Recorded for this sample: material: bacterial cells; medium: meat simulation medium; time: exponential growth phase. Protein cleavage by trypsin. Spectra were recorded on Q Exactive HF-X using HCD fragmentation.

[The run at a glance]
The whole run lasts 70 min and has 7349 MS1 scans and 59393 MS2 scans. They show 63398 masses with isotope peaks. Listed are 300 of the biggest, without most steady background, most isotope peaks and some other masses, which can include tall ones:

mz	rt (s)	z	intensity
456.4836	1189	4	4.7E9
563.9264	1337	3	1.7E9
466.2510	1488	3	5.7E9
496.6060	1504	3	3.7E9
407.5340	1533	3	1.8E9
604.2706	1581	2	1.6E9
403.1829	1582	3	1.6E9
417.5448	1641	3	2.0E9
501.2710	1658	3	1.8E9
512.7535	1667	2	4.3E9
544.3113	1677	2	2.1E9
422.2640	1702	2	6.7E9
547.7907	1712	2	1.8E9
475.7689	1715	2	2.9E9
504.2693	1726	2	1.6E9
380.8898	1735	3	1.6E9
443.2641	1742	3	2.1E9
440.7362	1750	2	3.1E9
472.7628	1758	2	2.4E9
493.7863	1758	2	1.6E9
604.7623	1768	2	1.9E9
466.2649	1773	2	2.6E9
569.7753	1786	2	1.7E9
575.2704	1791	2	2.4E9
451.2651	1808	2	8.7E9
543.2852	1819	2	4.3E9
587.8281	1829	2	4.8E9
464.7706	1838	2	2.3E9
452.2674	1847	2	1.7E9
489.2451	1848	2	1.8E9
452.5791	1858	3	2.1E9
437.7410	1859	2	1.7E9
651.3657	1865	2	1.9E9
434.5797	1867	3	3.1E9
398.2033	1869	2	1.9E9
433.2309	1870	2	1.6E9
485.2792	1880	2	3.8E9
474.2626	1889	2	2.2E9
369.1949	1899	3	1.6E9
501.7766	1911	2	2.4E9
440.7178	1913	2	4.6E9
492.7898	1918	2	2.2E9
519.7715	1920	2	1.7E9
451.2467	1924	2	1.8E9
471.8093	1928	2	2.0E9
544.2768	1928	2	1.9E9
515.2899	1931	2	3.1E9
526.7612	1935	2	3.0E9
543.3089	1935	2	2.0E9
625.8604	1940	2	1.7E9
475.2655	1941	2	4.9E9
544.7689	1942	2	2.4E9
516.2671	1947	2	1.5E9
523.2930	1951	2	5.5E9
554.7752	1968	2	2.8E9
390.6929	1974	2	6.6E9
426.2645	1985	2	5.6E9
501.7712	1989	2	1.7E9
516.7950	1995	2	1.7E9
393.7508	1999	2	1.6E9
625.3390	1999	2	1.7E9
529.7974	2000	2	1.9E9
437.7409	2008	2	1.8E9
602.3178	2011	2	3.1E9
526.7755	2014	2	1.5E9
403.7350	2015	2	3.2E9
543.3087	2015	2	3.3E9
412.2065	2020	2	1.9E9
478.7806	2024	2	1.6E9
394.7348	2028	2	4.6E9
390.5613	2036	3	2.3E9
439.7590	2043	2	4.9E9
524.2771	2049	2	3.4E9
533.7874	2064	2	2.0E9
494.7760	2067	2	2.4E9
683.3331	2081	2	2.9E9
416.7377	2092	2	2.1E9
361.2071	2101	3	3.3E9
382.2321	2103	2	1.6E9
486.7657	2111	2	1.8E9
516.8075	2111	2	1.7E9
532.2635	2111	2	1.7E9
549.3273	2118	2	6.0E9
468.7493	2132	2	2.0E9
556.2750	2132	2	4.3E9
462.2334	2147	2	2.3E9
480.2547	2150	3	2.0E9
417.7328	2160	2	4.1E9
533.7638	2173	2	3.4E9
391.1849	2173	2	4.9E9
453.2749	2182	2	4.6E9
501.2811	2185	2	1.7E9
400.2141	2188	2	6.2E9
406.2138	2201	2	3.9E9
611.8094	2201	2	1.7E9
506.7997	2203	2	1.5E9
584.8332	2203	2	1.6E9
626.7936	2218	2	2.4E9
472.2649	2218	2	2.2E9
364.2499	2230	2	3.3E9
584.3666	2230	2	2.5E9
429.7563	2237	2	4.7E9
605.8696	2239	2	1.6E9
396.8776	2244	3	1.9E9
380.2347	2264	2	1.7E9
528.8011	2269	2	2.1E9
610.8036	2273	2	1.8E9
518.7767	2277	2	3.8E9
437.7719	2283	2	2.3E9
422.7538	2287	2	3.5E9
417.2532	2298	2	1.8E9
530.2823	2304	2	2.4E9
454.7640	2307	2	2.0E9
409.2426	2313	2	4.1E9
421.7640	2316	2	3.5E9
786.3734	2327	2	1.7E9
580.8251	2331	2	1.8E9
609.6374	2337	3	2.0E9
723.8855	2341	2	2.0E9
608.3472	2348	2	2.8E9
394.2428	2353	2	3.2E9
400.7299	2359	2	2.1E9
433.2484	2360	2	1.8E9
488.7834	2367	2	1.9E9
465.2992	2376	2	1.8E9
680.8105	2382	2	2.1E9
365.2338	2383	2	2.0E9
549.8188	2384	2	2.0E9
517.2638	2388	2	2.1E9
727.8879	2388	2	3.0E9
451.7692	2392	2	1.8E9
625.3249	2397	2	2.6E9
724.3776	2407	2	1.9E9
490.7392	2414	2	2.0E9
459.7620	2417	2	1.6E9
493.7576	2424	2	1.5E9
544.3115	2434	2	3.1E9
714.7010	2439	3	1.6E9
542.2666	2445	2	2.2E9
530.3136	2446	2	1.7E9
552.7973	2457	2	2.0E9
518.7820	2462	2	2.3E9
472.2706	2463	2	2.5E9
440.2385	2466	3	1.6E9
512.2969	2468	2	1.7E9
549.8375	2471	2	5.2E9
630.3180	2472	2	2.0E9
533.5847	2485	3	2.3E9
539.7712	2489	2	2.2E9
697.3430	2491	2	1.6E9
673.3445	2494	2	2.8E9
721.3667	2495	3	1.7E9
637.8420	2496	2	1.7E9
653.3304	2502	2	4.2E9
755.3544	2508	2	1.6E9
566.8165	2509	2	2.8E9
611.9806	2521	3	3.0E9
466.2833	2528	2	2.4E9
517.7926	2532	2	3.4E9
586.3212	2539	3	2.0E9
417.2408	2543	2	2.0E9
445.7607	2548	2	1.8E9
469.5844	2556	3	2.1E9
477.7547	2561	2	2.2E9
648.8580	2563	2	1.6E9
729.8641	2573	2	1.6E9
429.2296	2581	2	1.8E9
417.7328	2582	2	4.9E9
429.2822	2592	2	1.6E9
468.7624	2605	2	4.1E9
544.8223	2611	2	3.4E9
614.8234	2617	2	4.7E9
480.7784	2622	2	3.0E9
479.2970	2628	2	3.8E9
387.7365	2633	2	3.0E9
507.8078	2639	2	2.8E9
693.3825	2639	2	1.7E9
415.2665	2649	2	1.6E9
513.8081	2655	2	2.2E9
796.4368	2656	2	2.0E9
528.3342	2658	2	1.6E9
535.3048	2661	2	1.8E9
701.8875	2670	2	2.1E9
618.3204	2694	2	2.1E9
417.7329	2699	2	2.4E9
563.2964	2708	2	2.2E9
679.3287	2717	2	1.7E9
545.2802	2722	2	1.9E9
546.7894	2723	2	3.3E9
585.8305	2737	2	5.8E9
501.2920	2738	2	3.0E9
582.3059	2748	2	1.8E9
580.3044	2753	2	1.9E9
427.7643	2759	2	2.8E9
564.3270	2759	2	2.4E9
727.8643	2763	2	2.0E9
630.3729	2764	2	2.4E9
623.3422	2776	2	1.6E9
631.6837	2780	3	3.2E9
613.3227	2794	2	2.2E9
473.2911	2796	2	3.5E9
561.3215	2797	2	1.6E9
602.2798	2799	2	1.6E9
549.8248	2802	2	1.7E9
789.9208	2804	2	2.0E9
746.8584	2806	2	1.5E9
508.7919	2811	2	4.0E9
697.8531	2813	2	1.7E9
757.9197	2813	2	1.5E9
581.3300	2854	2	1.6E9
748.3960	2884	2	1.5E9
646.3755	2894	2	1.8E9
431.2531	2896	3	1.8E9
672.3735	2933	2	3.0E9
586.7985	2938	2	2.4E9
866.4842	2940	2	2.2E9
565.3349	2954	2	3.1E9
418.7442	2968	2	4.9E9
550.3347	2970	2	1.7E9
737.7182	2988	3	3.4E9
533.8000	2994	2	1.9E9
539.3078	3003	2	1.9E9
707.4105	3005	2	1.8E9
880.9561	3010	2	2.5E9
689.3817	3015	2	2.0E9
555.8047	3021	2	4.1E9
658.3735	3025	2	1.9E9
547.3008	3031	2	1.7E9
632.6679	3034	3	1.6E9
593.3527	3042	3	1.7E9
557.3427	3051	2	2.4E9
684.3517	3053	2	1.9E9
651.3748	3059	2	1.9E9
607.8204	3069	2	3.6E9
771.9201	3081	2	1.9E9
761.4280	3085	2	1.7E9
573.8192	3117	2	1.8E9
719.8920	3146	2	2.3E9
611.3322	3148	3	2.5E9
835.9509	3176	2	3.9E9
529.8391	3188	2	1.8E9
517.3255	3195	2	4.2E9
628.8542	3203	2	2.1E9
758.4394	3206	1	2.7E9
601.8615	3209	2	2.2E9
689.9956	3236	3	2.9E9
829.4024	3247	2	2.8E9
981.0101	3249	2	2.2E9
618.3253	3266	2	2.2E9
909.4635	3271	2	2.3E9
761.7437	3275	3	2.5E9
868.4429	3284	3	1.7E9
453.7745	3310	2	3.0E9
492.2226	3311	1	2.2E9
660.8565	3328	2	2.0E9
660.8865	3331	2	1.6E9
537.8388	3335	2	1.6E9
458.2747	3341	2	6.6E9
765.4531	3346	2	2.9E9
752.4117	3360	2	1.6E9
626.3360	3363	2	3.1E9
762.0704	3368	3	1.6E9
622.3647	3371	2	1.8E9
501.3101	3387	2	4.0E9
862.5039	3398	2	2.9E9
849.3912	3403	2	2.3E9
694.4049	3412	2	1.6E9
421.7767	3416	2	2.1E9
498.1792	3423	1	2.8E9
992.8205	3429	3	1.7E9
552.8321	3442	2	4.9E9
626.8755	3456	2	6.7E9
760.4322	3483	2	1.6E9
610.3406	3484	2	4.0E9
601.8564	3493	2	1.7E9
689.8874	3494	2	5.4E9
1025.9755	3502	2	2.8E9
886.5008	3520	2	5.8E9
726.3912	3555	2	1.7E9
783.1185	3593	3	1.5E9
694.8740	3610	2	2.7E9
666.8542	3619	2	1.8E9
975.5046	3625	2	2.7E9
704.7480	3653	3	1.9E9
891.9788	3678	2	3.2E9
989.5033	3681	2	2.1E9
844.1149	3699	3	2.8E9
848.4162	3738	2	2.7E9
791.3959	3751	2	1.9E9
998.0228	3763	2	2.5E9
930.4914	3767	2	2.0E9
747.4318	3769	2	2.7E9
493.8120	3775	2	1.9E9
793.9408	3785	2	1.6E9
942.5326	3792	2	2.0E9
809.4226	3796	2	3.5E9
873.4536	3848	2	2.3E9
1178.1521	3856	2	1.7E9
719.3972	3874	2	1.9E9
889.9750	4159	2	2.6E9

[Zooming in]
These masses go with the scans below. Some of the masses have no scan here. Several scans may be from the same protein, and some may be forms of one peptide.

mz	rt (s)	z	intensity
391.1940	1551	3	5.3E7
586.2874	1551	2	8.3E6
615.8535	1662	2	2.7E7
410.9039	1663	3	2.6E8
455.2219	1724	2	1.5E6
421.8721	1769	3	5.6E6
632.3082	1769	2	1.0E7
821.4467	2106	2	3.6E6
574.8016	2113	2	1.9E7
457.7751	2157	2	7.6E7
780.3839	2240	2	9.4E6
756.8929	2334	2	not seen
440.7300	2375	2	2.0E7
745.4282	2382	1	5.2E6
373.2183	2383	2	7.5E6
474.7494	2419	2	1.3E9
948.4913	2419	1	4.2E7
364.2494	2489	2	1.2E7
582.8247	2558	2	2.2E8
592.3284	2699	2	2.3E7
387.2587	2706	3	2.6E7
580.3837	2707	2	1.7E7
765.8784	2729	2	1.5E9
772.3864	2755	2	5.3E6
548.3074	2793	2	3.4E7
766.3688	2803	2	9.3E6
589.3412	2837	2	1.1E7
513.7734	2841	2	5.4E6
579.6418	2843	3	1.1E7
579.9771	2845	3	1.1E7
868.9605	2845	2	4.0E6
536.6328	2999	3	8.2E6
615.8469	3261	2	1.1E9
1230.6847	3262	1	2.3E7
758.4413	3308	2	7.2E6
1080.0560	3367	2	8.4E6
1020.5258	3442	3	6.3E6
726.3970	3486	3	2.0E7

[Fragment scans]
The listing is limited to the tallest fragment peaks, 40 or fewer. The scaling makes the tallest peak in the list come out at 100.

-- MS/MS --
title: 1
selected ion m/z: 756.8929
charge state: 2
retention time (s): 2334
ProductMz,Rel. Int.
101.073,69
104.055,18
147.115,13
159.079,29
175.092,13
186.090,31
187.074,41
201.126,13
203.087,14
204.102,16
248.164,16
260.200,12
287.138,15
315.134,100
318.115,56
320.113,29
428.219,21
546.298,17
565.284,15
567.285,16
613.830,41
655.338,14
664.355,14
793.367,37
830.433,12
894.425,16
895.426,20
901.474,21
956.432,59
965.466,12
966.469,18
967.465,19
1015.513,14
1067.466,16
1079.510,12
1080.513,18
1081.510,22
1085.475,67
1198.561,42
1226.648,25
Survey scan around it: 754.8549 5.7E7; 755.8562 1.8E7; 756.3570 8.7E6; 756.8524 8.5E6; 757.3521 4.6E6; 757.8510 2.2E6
Peak identities: 147.115 is y1, 260.200 is y2, 546.298 is y5, 901.474 is y8, 1226.648 is y11, 613.830 is y11++, 664.355 is y12++, 186.090 is b2, 287.138 is b3, 101.073 is imm(Q)
Best candidate: ANTPEVQQVGNDLK (high, 90%)
Likely also present: DAQIEYSDDDITK, charge 2, m/z 756.85; its peaks: 187.074 is b2, 248.164 is y2, 315.134 is b3, 428.219 is b4, 793.367 is y7, 956.432 is y8, 1085.475 is y9, 1198.561 is y10

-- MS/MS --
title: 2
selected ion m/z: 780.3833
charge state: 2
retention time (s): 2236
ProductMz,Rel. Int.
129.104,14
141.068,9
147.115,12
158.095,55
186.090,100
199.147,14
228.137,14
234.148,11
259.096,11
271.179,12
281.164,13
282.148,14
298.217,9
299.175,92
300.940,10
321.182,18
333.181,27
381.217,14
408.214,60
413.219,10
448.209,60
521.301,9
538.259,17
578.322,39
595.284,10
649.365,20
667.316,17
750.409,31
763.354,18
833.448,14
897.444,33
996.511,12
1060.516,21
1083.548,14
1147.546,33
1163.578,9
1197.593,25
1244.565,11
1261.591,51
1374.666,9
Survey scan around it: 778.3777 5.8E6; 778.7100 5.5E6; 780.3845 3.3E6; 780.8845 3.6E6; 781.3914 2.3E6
Peak identities: 147.115 is y1, 234.148 is y2, 321.182 is y3, 408.214 is y4, 521.301 is y5, 578.322 is y6, 649.365 is y7, 750.409 is y8, 897.444 is y9, 1060.516 is y10, 1147.546 is y11, 1261.591 is y12, 1374.666 is y13, 186.090 is b2, 299.175 is b3, 413.219 is b4, 129.104 is y1-H2O, 833.448 is y9-CH4SO, 996.511 is y10-CH4SO, 1083.548 is y11-CH4SO, 1197.593 is y12-CH4SO, 1244.565 is y12-NH3, 281.164 is b3-H2O, 282.148 is b3-NH3, 158.095 is a2, 271.179 is a3, 228.137 is LN internal
Best candidate: NALNSYM(+15.99)TAGISSSK (very high, 99%)

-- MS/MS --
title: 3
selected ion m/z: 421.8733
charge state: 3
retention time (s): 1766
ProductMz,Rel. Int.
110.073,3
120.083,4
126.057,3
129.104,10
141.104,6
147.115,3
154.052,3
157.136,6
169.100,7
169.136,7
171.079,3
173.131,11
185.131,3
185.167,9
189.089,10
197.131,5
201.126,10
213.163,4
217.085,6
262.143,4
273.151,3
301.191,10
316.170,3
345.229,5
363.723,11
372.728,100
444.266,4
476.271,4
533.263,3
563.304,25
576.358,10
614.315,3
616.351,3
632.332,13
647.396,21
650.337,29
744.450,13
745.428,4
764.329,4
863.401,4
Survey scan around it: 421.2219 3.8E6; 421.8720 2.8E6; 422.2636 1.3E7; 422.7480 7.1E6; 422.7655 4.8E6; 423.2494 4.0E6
Peak identities: 147.115 is y1, 262.143 is y2, 189.089 is y3++, 764.329 is y6, 863.401 is y7, 217.085 is b2, 129.104 is y1-H2O, 110.073 is imm(H)
Best candidate: SEAIVSHYDDK (high, 90%)
Likely also present: VPAFKPGK, charge 2, m/z 422.26; its peaks: 197.131 is b2, 301.191 is y3, 576.358 is y5, 647.396 is y6, 744.450 is y7

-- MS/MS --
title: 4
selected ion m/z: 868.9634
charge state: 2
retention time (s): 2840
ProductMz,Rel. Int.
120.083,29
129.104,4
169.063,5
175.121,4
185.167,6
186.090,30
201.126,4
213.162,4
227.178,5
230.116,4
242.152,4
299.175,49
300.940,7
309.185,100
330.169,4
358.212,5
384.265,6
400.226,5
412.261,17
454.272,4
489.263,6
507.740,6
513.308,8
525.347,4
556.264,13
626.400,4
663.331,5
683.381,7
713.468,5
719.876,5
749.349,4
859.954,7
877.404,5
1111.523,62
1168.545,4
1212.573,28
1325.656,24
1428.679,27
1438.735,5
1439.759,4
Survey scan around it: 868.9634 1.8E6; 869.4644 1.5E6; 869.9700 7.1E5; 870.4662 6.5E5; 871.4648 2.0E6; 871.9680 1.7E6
Peak identities: 175.121 is y1, 489.263 is y3, 749.349 is y5, 877.404 is y6, 507.740 is y7++, 1111.523 is y8, 556.264 is y8++, 1212.573 is y9, 1325.656 is y10, 663.331 is y10++, 1438.735 is y11, 719.876 is y11++, 186.090 is b2, 299.175 is b3, 412.261 is b4, 525.347 is b5, 626.400 is b6, 169.063 is b2-NH3, 384.265 is a4, 859.954 is p-H2O++, 227.178 is LI internal, 242.152 is QL internal
Best candidate: GQLILTPHQMEWQR (very high, 99%)

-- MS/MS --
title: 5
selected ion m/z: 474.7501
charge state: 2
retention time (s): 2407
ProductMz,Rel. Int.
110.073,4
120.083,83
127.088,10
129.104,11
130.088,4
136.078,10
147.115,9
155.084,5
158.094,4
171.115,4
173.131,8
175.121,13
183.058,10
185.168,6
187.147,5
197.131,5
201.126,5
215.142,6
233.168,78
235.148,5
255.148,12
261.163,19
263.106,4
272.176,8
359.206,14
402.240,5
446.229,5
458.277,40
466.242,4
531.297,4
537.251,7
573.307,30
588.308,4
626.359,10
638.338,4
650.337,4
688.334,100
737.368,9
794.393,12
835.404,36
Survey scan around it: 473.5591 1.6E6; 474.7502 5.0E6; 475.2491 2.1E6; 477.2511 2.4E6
Peak identities: 175.121 is y1, 272.176 is y2, 359.206 is y3, 458.277 is y4, 573.307 is y5, 688.334 is y6, 835.404 is y7, 261.163 is b2, 158.094 is y1-NH3, 255.148 is y2-NH3, 233.168 is a2, 263.106 is FD internal, 120.083 is imm(F)
Best candidate: LFDDVSPR (very high, 99%)

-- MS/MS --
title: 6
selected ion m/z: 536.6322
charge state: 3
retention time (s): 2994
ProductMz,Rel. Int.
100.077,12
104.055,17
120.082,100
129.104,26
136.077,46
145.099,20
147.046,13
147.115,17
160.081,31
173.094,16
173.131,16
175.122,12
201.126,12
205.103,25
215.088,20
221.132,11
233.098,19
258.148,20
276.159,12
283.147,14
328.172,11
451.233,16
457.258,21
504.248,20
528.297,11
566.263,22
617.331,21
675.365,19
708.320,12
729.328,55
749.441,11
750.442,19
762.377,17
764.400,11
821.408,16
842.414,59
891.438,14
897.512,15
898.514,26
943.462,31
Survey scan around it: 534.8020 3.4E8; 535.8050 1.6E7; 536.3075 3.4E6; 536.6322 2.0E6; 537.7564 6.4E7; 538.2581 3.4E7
Peak identities: 147.115 is y1, 504.248 is y4, 617.331 is y5, 764.400 is y6, 201.126 is b2, 129.104 is y1-H2O, 258.148 is y2-NH3, 173.131 is a2, 120.082 is imm(F)
Best candidate: LSDKIVSTFLNDQK (high, 90%)

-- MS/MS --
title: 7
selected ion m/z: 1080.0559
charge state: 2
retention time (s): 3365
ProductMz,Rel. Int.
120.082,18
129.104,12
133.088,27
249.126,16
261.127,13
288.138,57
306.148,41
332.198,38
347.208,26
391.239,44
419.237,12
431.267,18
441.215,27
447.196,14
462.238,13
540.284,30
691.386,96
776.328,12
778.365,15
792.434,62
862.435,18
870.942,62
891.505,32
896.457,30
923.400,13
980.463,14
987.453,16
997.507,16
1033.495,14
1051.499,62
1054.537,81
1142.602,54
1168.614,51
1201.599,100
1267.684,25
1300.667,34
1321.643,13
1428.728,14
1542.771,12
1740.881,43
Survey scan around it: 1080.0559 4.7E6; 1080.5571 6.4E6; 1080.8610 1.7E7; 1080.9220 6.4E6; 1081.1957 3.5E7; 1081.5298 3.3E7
Peak identities: 347.208 is y3, 462.238 is y4, 896.457 is y8, 997.507 is y9, 1054.537 is y10, 1201.599 is y11, 1300.667 is y12, 1428.728 is y13, 1542.771 is y14, 1740.881 is y16, 870.942 is y16++, 249.126 is b2, 306.148 is b3, 419.237 is b4, 862.435 is y16-NH3++, 288.138 is b3-H2O, 391.239 is a4, 441.215 is PTNQ internal, 540.284 is PTNQV internal, 120.082 is imm(F)
Best candidate: FTGLPTNQVFGTGTYLDTAR (very high, 99%)

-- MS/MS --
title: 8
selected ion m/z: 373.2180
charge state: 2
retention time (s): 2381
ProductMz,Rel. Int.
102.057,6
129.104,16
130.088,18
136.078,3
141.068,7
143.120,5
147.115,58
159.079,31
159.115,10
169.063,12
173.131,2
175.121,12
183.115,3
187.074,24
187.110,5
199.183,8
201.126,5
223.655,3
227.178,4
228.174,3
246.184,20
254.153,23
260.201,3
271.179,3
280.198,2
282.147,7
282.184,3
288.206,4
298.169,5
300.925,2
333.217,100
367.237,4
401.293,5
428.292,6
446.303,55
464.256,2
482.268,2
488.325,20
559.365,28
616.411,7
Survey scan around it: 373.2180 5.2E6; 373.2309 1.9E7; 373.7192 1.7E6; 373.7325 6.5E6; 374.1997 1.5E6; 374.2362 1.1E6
Peak identities: 175.121 is y1, 288.206 is y2, 401.293 is y3, 488.325 is y4, 559.365 is y5, 187.074 is b2, 271.179 is y2-NH3, 169.063 is b2-H2O, 159.079 is a2
Best candidate: DAASLLR (very high, 99%)

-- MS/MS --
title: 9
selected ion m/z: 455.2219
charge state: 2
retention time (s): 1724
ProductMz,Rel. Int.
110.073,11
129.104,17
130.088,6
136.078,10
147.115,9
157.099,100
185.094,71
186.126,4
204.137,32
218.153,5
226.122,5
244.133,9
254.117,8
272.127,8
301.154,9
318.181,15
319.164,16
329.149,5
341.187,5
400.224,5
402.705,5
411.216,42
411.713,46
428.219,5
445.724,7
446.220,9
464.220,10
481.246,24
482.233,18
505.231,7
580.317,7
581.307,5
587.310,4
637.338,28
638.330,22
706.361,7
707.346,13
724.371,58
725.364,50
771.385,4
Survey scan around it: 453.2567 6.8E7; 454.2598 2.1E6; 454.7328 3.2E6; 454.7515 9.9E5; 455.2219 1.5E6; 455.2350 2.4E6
Peak identities: no assignments
Best candidate: none found

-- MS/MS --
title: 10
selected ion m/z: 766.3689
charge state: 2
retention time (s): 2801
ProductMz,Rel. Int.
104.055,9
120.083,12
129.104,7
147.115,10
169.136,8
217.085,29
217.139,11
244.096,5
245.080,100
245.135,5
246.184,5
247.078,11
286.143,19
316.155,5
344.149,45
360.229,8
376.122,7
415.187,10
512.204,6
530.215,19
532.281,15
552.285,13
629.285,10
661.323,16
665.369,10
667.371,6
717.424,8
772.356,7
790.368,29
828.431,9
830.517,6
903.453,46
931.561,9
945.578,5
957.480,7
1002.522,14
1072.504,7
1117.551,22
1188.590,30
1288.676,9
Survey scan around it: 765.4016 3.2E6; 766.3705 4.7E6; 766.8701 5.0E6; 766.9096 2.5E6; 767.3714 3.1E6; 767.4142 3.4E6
Peak identities: 147.115 is y1, 246.184 is y2, 360.229 is y3, 532.281 is y5, 661.323 is y6, 790.368 is y7, 903.453 is y8, 1002.522 is y9, 1117.551 is y10, 1188.590 is y11, 245.080 is b2, 344.149 is b3, 415.187 is b4, 530.215 is b5, 629.285 is b6, 129.104 is y1-H2O, 772.356 is y7-H2O, 512.204 is b5-H2O, 217.085 is a2, 316.155 is a3, 286.143 is VAD internal
Best candidate: N(+0.98)EVADVIEEGDNVK (very high, 99%)

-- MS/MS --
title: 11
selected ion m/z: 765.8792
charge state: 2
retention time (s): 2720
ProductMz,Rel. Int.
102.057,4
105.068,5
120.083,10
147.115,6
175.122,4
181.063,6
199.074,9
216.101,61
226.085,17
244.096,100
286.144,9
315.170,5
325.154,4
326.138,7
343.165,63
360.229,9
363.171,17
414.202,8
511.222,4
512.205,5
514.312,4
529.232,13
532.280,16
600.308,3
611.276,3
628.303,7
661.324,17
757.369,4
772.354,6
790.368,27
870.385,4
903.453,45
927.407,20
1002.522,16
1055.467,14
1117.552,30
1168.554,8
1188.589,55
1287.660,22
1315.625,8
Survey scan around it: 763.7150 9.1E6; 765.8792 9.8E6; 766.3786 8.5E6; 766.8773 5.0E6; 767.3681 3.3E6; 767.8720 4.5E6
Compared with scan 10, this peptide measures about 0.98 Da lighter. The peaks in common include scan 10's y3, y5, y6, y7, y8, y9, y10 and y11. Shifted by that mass: scan 10's b2 to 244.096, b3 to 343.165, b4 to 414.202, b5 to 529.232, b6 to 628.303.
Peak identities: 147.115 is y1, 360.229 is y3, 532.280 is y5, 661.324 is y6, 790.368 is y7, 903.453 is y8, 1002.522 is y9, 1117.552 is y10, 1188.589 is y11, 1287.660 is y12, 244.096 is b2, 343.165 is b3, 414.202 is b4, 529.232 is b5, 628.303 is b6, 772.354 is y7-H2O, 226.085 is b2-H2O, 325.154 is b3-H2O, 326.138 is b3-NH3, 511.222 is b5-H2O, 512.205 is b5-NH3, 611.276 is b6-NH3, 216.101 is a2, 315.170 is a3, 600.308 is a6, 757.369 is p-NH3++, 286.144 is VAD internal, 102.057 is imm(E)
Best candidate: NEVADVIEEGDNVK (very high, 99%)

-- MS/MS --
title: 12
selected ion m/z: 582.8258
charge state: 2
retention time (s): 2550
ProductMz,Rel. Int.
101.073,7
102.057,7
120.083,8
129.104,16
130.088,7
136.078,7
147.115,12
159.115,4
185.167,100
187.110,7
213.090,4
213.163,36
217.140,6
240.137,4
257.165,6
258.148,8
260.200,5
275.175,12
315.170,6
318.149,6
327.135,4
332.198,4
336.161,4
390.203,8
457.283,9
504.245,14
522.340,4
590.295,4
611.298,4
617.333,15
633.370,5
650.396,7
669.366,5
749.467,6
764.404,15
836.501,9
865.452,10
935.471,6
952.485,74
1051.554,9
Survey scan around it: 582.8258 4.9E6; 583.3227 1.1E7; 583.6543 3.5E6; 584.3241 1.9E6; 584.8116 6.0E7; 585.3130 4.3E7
Relative to scan 6, this peptide measures about 443.24 Da lighter. Recurring here: scan 6's y1, y4, y5 and y6.
Peak identities: 147.115 is y1, 275.175 is y2, 390.203 is y3, 504.245 is y4, 617.333 is y5, 764.404 is y6, 865.452 is y7, 952.485 is y8, 1051.554 is y9, 213.163 is b2, 129.104 is y1-H2O, 130.088 is y1-NH3, 258.148 is y2-NH3, 185.167 is a2, 159.115 is VS-CO internal, 187.110 is VS internal, 318.149 is STF-H2O internal, 336.161 is STF internal, 101.073 is imm(Q), 120.083 is imm(F)
Best candidate: IVSTFLNDQK (very high, 99%)
Likely also present: KQSLPDNESVQYVLK, charge 3, m/z 583.32; its peaks: 257.165 is b2, 260.200 is y2, 457.283 is b4, 650.396 is y5, 669.366 is b6, 749.467 is y6, 836.501 is y7

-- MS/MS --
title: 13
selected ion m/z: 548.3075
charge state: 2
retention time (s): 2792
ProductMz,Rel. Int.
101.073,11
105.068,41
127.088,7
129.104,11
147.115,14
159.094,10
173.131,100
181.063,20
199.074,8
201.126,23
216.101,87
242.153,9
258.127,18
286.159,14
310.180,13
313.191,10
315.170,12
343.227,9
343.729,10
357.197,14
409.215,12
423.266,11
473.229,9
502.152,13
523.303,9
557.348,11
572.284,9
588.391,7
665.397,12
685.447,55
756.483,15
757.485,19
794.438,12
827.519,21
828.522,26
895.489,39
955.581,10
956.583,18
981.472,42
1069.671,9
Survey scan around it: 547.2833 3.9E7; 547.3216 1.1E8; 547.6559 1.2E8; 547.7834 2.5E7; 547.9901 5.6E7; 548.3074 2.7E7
Peak identities: 147.115 is y1, 310.180 is y2, 423.266 is y3, 665.397 is y5, 794.438 is y6, 895.489 is y7, 201.126 is b2, 129.104 is y1-H2O, 173.131 is a2, 473.229 is LTEE internal
Best candidate: SLTEEILYK (very high, 99%)
Likely also present: SQVWALQAAPTALRK, charge 3, m/z 547.32; its peaks: 216.101 is b2, 315.170 is b3, 588.391 is y5, 685.447 is y6, 756.483 is y7, 827.519 is y8, 955.581 is y9

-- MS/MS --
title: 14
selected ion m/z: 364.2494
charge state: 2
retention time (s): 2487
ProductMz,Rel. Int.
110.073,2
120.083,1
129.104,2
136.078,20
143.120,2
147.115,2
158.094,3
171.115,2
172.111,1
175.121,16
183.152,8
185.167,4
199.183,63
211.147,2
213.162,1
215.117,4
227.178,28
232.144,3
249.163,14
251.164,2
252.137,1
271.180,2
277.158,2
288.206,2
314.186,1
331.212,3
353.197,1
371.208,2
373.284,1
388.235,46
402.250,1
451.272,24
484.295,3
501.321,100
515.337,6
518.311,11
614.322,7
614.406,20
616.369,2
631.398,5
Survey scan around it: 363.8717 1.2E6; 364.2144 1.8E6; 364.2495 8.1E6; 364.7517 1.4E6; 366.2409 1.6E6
Peak identities: 175.121 is y1, 232.144 is y2, 331.212 is y3, 388.235 is y4, 501.321 is y5, 251.164 is y5++, 614.406 is y6, 227.178 is b2, 158.094 is y1-NH3, 215.117 is y2-NH3, 314.186 is y3-NH3, 371.208 is y4-NH3, 484.295 is y5-NH3, 199.183 is a2, 143.120 is IG-CO internal, 171.115 is IG internal
Best candidate: ILIGVGR (very high, 99%)

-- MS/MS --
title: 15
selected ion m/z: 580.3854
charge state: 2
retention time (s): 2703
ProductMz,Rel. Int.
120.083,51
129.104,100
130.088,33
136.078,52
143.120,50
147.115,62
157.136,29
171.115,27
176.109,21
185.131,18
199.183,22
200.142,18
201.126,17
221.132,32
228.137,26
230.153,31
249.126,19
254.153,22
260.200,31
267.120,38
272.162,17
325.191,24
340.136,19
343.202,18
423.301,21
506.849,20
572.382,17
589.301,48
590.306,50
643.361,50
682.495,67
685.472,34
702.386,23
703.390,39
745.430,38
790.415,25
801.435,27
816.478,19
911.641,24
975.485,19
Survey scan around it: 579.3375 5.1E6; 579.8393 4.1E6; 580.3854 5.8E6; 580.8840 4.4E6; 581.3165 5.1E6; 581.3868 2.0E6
Peak identities: 147.115 is y1, 260.200 is y2, 682.495 is y6, 911.641 is y8, 506.849 is y9++, 249.126 is b2, 129.104 is y1-H2O, 130.088 is y1-NH3, 221.132 is a2, 423.301 is PIIV internal, 120.083 is imm(F)
Best candidate: FTTKPIIVLK (very high, 99%)
Likely also present: GITALIGPSGSGK, charge 2, m/z 579.34; its peaks: 171.115 is b2, 272.162 is b3, 343.202 is b4, 589.301 is y7, 702.386 is y8

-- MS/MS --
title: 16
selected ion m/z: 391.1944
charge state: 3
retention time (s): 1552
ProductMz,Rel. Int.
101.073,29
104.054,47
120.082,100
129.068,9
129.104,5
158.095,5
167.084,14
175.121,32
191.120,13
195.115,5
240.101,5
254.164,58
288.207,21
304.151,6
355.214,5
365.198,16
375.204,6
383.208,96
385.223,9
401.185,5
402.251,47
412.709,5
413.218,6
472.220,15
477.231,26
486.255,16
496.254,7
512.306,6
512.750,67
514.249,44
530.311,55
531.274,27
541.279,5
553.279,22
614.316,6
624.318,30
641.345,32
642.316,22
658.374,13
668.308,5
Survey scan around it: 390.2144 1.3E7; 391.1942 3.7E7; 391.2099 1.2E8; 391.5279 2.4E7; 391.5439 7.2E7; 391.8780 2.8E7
Peak identities: 175.121 is y1, 496.254 is y4, 553.279 is y5, 668.308 is y6, 412.709 is y7++, 477.231 is y8++, 512.750 is y9++, 158.095 is y1-NH3, 486.255 is b4-H2O, 191.120 is a2, 401.185 is ERN(+0.98) internal, 472.220 is AERN(+0.98) internal, 120.082 is imm(F)
Best candidate: FAERN(+0.98)GGYTR (very high, 99%)

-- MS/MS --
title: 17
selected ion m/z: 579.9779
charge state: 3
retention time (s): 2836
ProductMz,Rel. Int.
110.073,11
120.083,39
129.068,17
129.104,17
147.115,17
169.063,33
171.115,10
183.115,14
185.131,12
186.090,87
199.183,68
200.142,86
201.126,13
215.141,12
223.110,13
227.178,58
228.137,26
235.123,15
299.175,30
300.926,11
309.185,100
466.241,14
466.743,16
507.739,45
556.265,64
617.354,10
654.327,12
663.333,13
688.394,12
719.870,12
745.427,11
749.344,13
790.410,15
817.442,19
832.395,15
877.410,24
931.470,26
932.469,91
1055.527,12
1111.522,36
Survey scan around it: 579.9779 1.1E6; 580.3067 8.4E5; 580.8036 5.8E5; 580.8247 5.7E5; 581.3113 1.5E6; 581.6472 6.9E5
Peak identities: 749.344 is y5, 877.410 is y6, 507.739 is y7++, 1111.522 is y8, 556.265 is y8++, 663.333 is y10++, 719.870 is y11++, 186.090 is b2, 299.175 is b3, 654.327 is y10-H2O++, 169.063 is b2-NH3, 110.073 is imm(H)
Best candidate: GQLILTPHQMEWQR with an M+1 precursor (very high, 99%)

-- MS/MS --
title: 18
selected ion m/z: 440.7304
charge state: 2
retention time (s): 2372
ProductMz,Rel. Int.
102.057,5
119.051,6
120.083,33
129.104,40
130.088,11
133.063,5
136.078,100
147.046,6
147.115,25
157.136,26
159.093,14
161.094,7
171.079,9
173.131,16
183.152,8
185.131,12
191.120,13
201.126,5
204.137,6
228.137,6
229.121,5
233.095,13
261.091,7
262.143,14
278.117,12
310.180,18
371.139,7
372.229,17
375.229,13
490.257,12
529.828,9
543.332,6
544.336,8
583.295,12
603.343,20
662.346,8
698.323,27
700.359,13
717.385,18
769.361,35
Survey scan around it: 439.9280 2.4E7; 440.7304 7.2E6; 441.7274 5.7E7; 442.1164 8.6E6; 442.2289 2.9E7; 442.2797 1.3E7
Peak identities: 147.115 is y1, 262.143 is y2, 375.229 is y3, 490.257 is y4, 603.343 is y5, 717.385 is y6, 278.117 is b2, 129.104 is y1-H2O, 130.088 is y1-NH3, 700.359 is y6-NH3, 261.091 is b2-NH3, 136.078 is imm(Y)
Best candidate: YNLDLDK (very high, 99%)

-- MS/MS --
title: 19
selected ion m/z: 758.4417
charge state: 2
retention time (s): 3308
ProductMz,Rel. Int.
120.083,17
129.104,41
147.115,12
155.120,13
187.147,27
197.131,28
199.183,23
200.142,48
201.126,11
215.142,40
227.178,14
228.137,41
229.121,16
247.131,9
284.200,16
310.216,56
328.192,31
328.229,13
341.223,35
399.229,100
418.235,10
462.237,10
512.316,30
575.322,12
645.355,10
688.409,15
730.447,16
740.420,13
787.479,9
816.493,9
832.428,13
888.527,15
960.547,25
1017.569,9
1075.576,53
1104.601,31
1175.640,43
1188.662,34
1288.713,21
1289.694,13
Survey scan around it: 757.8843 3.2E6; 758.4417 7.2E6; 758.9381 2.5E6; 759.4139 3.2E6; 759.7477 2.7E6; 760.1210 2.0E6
Peak identities: 147.115 is y1, 418.235 is y4, 816.493 is y8, 960.547 is y10, 1075.576 is y11, 1188.662 is y12, 215.142 is b2, 328.229 is b3, 129.104 is y1-H2O, 197.131 is b2-H2O, 310.216 is b3-H2O, 187.147 is a2, 399.229 is IIDG internal
Best candidate: ITIIDGSALTLAAEK (very high, 99%)
Likely also present: NLLASETVILETGR, charge 2, m/z 758.43; its peaks: 228.137 is b2, 341.223 is b3, 462.237 is y4, 575.322 is y5, 688.409 is y6, 787.479 is y7, 888.527 is y8, 1017.569 is y9, 1104.601 is y10, 1175.640 is y11

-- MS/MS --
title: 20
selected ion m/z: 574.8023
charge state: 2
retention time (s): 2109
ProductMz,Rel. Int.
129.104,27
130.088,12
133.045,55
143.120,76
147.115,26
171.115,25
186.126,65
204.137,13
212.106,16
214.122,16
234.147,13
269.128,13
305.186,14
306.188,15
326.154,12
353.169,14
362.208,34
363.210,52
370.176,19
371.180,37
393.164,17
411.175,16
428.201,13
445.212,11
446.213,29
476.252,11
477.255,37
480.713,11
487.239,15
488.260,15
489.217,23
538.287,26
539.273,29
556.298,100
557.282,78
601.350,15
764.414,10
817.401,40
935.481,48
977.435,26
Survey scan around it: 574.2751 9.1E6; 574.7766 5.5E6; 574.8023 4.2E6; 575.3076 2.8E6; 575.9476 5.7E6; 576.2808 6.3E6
Peak identities: 488.260 is y4, 601.350 is y5, 764.414 is y6, 935.481 is y8, 214.122 is b2, 186.126 is a2
Best candidate: NVGNYLAQNR (high, 90%)

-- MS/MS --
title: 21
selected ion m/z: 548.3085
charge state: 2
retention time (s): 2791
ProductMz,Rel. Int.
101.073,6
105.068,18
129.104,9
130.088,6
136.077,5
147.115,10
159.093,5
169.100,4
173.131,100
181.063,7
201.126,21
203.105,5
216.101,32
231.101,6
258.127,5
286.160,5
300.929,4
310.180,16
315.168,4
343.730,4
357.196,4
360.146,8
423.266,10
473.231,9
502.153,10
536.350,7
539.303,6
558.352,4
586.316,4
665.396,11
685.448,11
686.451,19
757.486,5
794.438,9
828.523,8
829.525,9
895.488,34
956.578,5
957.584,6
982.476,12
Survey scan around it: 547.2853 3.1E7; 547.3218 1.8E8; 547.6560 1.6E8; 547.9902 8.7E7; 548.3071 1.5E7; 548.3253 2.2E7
The same precursor as scan 13 and at about the same time. Recurring here: scan 13's b2, y1, y2, y3, y5, y6 and y7.
Peak identities: 147.115 is y1, 310.180 is y2, 423.266 is y3, 536.350 is y4, 665.396 is y5, 794.438 is y6, 895.488 is y7, 201.126 is b2, 129.104 is y1-H2O, 130.088 is y1-NH3, 173.131 is a2, 539.303 is p-H2O++, 203.105 is TE-CO internal, 231.101 is TE internal, 360.146 is TEE internal, 473.231 is LTEE internal, 136.077 is imm(Y)
Best candidate: SLTEEILYK (very high, 99%)

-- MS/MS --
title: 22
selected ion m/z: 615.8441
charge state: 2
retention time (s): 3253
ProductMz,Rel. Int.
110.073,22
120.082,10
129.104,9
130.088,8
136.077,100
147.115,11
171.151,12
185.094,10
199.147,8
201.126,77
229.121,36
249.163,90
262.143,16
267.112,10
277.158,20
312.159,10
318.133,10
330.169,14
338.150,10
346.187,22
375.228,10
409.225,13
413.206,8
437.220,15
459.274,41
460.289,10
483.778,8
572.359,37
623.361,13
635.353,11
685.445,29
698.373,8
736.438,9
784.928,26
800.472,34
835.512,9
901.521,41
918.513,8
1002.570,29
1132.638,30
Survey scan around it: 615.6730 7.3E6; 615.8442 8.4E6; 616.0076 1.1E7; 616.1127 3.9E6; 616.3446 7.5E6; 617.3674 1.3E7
Peak identities: 346.187 is y3, 459.274 is y4, 572.359 is y5, 685.445 is y6, 800.472 is y7, 901.521 is y8, 1002.570 is y9, 229.121 is b2, 330.169 is b3, 312.159 is b3-H2O, 413.206 is b4-H2O, 201.126 is a2, 318.133 is TTD internal
Best candidate: DLTTDLLINGR (very high, 99%)

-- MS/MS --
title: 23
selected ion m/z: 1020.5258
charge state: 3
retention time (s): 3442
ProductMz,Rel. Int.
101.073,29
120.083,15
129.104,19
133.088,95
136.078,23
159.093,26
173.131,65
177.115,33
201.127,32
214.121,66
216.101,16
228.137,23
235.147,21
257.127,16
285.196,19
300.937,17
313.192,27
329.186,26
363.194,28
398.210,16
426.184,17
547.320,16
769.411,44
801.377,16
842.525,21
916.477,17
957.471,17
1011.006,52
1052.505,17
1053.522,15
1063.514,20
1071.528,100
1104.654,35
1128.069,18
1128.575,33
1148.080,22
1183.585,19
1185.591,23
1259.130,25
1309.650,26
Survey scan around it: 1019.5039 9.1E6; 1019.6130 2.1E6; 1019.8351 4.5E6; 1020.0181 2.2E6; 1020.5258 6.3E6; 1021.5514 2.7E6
Peak identities: 363.194 is y3, 547.320 is y5, 957.471 is y9, 1071.528 is y20++, 1128.069 is y21++, 1185.591 is y22++, 1259.130 is y23++, 1309.650 is y24++, 214.121 is b3, 313.192 is b4, 129.104 is y1-H2O, 285.196 is a4, 329.186 is VQT internal, 101.073 is imm(Q), 120.083 is imm(F), 1128.575 is y21++ isotope
Best candidate: GGVVQTFN(+0.98)LPLTSDEETALQHSADAISEK with an M+1 precursor (moderate, 75%); else GGVVQTFNLPLTSDEETALQHSADAISEK with an M+2 precursor (very low, 10%)
Either deamidation, or the instrument picked a heavier isotope.

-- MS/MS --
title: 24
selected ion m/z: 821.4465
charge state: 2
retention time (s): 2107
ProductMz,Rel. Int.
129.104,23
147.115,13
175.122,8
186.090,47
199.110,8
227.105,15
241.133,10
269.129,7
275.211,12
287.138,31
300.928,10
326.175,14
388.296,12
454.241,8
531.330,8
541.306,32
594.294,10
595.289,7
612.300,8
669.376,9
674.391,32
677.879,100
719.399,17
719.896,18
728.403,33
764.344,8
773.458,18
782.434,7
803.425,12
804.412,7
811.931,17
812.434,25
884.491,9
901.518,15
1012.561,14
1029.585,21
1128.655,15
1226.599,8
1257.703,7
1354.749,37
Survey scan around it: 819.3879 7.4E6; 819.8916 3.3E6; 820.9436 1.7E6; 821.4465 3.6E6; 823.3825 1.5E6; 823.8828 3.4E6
Peak identities: 147.115 is y1, 275.211 is y2, 388.296 is y3, 674.391 is y6, 773.458 is y7, 901.518 is y8, 1029.585 is y9, 1128.655 is y10, 1257.703 is y11, 1354.749 is y12, 677.879 is y12++, 728.403 is y13++, 186.090 is b2, 287.138 is b3, 612.300 is b6, 129.104 is y1-H2O, 884.491 is y8-NH3, 1012.561 is y9-NH3, 719.399 is y13-H2O++, 719.896 is y13-NH3++, 269.129 is b3-H2O, 594.294 is b6-H2O, 811.931 is p-H2O++, 812.434 is p-NH3++, 199.110 is TP internal, 227.105 is PE internal, 326.175 is PEV internal
Best candidate: ANTPEVQQVGNDLKK with an M+1 precursor (very high, 99%)

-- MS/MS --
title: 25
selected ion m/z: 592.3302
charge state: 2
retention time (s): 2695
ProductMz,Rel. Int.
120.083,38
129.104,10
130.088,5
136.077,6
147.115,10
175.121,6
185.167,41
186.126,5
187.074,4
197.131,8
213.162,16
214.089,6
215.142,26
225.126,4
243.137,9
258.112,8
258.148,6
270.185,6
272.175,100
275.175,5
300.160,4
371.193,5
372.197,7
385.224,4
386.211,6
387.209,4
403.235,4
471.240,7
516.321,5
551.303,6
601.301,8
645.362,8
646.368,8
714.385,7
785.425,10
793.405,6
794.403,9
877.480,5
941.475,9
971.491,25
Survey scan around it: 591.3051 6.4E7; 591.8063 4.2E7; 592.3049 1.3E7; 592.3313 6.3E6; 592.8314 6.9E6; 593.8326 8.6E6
Peak identities: 175.121 is y1, 272.175 is y2, 601.301 is y5, 714.385 is y6, 785.425 is y7, 971.491 is y9, 213.162 is b2, 270.185 is b3, 185.167 is a2, 187.074 is GE internal, 258.112 is GEA internal, 300.160 is LGE internal
Best candidate: VLGEALDVDPR (very high, 99%)

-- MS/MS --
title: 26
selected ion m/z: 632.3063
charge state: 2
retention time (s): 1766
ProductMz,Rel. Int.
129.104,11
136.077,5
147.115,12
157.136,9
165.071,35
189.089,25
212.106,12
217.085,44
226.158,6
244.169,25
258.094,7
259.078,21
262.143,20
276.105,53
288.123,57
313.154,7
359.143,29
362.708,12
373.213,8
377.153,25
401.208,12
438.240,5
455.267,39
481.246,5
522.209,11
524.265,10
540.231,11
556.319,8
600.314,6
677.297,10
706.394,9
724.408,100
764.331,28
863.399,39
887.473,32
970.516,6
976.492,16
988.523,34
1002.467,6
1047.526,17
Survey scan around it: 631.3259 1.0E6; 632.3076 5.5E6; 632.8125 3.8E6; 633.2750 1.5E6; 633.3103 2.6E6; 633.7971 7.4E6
Same neutral mass as scan 3, in a different charge state and at about the same time. The peaks in common include that scan's b2, y1, y2, y6 and y7.
Peak identities: 147.115 is y1, 262.143 is y2, 677.297 is y5, 764.331 is y6, 863.399 is y7, 976.492 is y8, 1047.526 is y9, 524.265 is y9++, 217.085 is b2, 288.123 is b3, 401.208 is b4, 1002.467 is b9, 129.104 is y1-H2O, 189.089 is a2, 373.213 is a4, 136.077 is imm(Y)
Best candidate: SEAIVSHYDDK (very high, 99%)
Likely also present: M(+15.99)QTYPATPNPK, charge 2, m/z 632.31; its peaks: 244.169 is y2, 276.105 is b2, 377.153 is b3, 455.267 is y4, 556.319 is y5, 724.408 is y7, 887.473 is y8, 988.523 is y9

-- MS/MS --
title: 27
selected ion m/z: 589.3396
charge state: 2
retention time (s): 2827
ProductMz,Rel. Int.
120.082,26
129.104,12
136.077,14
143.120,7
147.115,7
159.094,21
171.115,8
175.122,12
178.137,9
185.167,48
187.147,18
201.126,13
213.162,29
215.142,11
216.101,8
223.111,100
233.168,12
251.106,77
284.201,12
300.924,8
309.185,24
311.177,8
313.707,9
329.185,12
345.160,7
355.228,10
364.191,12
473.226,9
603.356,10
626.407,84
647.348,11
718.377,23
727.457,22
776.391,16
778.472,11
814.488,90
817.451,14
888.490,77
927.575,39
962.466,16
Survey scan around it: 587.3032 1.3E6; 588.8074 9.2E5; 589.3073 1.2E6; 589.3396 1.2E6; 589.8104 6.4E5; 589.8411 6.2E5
Peak identities: 175.122 is y1, 626.407 is y6, 313.707 is y6++, 727.457 is y7, 814.488 is y8, 927.575 is y9, 251.106 is b2, 364.191 is b3, 355.228 is y7-H2O++, 223.111 is a2, 143.120 is IG-CO internal, 171.115 is IG internal, 201.126 is IS internal, 284.201 is IIG internal, 136.077 is imm(Y)
Best candidate: SYISTPAIIGR (very high, 99%)

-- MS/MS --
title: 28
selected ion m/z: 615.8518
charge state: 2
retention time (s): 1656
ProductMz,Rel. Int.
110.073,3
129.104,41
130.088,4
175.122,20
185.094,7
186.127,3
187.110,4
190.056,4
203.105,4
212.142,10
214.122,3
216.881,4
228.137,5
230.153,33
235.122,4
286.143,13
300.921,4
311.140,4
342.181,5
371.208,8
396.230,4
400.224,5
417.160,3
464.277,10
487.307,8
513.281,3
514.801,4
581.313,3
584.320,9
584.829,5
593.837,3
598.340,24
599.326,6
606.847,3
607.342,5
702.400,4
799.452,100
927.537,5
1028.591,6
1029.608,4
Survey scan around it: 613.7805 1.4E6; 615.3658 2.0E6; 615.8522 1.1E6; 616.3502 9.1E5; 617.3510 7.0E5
Peak identities: 175.122 is y1, 702.400 is y6, 799.452 is y7, 400.224 is y7++, 927.537 is y8, 464.277 is y8++, 1028.591 is y9, 514.801 is y9++, 203.105 is b2, 371.208 is y3-NH3, 598.340 is y5-NH3, 185.094 is b2-H2O, 286.143 is b3-H2O, 606.847 is p-H2O++, 607.342 is p-NH3++, 186.127 is NV-CO internal, 212.142 is TK-H2O internal, 214.122 is NV internal, 228.137 is LN internal, 230.153 is TK internal, 342.181 is LNN internal
Best candidate: TTTKPSLNNVR (very high, 99%)

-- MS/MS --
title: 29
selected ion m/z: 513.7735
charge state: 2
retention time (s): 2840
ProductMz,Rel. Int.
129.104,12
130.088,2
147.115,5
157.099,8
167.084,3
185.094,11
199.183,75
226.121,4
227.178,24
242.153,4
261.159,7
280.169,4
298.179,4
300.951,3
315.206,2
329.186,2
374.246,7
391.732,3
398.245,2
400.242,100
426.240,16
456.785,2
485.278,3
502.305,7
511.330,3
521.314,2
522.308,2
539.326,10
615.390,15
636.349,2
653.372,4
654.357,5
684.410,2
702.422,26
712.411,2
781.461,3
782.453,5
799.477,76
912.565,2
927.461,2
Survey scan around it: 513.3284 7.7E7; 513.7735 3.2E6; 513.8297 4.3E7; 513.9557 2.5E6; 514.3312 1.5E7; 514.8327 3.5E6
Peak identities: no assignments
Best candidate: no confident match

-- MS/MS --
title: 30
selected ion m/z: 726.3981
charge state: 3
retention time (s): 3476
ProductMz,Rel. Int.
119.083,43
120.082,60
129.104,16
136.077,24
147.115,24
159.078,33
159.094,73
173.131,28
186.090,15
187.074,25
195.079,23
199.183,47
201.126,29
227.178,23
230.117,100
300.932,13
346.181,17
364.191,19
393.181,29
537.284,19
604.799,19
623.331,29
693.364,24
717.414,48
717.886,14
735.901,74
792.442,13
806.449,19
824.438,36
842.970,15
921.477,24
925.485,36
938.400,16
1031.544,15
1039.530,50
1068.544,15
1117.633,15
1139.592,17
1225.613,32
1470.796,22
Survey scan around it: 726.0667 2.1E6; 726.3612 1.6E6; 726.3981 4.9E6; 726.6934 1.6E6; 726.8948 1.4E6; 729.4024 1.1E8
Peak identities: 147.115 is y1, 623.331 is y5, 1031.544 is y9, 1470.796 is y13, 735.901 is y13++, 792.442 is y14++, 842.970 is y15++, 230.117 is b2, 393.181 is b3, 129.104 is y1-H2O, 346.181 is PTF internal, 364.191 is YVT internal, 120.082 is imm(F), 136.077 is imm(Y)
Best candidate: TQYVTLPTQISHALPTFMK with an M+1 precursor (high, 90%)

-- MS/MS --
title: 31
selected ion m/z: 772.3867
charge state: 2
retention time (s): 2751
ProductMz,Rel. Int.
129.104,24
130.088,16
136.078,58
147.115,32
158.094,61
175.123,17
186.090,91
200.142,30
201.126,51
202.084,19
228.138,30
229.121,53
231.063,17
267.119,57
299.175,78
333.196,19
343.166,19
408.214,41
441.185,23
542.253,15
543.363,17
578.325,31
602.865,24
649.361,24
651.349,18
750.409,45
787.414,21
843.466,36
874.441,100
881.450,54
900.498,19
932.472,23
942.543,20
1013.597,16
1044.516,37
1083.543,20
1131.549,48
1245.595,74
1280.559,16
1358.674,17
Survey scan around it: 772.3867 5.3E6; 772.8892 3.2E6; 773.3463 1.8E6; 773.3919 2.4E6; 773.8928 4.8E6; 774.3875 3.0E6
Relative to scan 2, the neutral mass is about 15.99 Da lighter. Shared peaks include scan 2's b2, b3, y1, y4, y6, y7 and y8. Shifted by that mass: scan 2's y9 to 881.450, y10 to 1044.516, y11 to 1131.549, y12 to 1245.595, y13 to 1358.674.
Peak identities: 147.115 is y1, 408.214 is y4, 578.325 is y6, 649.361 is y7, 750.409 is y8, 881.450 is y9, 1044.516 is y10, 1131.549 is y11, 1245.595 is y12, 1358.674 is y13, 186.090 is b2, 299.175 is b3, 129.104 is y1-H2O, 130.088 is y1-NH3, 158.094 is a2, 200.142 is LN-CO internal, 201.126 is IS internal, 202.084 is NS internal, 228.138 is LN internal, 136.078 is imm(Y)
Best candidate: NALNSYMTAGISSSK (very high, 99%)

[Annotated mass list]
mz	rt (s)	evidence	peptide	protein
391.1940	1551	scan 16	FAERN(+0.98)GGYTR	rplQ
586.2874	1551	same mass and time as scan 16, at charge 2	FAERN(+0.98)GGYTR	rplQ
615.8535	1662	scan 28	TTTKPSLNNVR	prsA
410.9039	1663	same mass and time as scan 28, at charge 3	TTTKPSLNNVR	prsA
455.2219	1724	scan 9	not assigned	-
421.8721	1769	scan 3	SEAIVSHYDDK	L-lactate dehydrogenase (A0ABP2B4R0)
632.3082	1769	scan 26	SEAIVSHYDDK	L-lactate dehydrogenase (A0ABP2B4R0)
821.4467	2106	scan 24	ANTPEVQQVGNDLKK with an M+1 precursor	L-lactate dehydrogenase (A0ABP2B4R0)
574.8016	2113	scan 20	NVGNYLAQNR	smpB
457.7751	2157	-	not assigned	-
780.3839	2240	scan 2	NALNSYM(+15.99)TAGISSSK	prsA
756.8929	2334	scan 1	ANTPEVQQVGNDLK	L-lactate dehydrogenase (A0ABP2B4R0)
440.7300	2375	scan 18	YNLDLDK	L-lactate dehydrogenase (A0ABP2B4R0)
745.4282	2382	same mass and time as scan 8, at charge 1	DAASLLR	L-lactate dehydrogenase (A0ABP2B4R0)
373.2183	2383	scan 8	DAASLLR	L-lactate dehydrogenase (A0ABP2B4R0)
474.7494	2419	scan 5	LFDDVSPR	rplQ
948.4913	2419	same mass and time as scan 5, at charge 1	LFDDVSPR	rplQ
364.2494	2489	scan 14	ILIGVGR	smpB
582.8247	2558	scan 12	IVSTFLNDQK	prsA
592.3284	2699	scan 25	VLGEALDVDPR	L-lactate dehydrogenase (A0ABP2B4R0)
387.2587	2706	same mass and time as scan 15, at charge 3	FTTKPIIVLK	nnrD
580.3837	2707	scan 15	FTTKPIIVLK	nnrD
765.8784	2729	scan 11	NEVADVIEEGDNVK	rplQ
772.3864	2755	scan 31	NALNSYMTAGISSSK	prsA
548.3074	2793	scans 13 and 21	SLTEEILYK	nnrD
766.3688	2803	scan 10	N(+0.98)EVADVIEEGDNVK	rplQ
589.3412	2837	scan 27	SYISTPAIIGR	L-lactate dehydrogenase (A0ABP2B4R0)
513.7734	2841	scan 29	not assigned	-
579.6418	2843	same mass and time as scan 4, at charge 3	GQLILTPHQMEWQR	nnrD
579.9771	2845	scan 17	GQLILTPHQMEWQR with an M+1 precursor	nnrD
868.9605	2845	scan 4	GQLILTPHQMEWQR	nnrD
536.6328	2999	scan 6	LSDKIVSTFLNDQK	prsA
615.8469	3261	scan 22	DLTTDLLINGR	rplQ
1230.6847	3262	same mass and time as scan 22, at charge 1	DLTTDLLINGR	rplQ
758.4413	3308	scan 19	ITIIDGSALTLAAEK	nnrD
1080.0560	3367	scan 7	FTGLPTNQVFGTGTYLDTAR	L-lactate dehydrogenase (A0ABP2B4R0)
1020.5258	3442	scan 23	GGVVQTFN(+0.98)LPLTSDEETALQHSADAISEK with an M+1 precursor (uncertain)	L-lactate dehydrogenase (A0ABP2B4R0)
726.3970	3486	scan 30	TQYVTLPTQISHALPTFMK with an M+1 precursor	nnrD

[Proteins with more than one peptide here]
- Scans 1, 3, 7, 8, 18, 23, 24, 25, 26 and 27: 9 peptides of L-lactate dehydrogenase (C122C_1326, A0ABP2B4R0). These scans cover residues 48-54, 95-109, 133-152, 156-166, 201-207, 247-257 and 260-299 of its 304 residues.
- Scans 2, 6, 12, 28 and 31: 4 peptides of Foldase protein PrsA (prsA, A0A9Q3XSH7). These scans cover residues 235-245, 248-261 and 288-302 of its 302 residues.
- Scans 4, 13, 15, 17, 19, 21 and 30: 5 peptides of ADP-dependent (S)-NAD(P)H-hydrate dehydratase (nnrD, A0A9Q3SX12). These scans cover residues 3-11, 119-133, 140-153, 175-184 and 252-270 of its 274 residues.
- Scans 5, 10, 11, 16 and 22: 4 peptides of Large ribosomal subunit protein bL17 (rplQ, A0A9Q3XV13). These scans cover residues 19-29, 68-81 and 89-106 of its 127 residues.
- Scans 14 and 20: 2 peptides of SsrA-binding protein (smpB, A0A9Q3XTD3). These scans cover residues 7-16 and 122-128 of its 154 residues.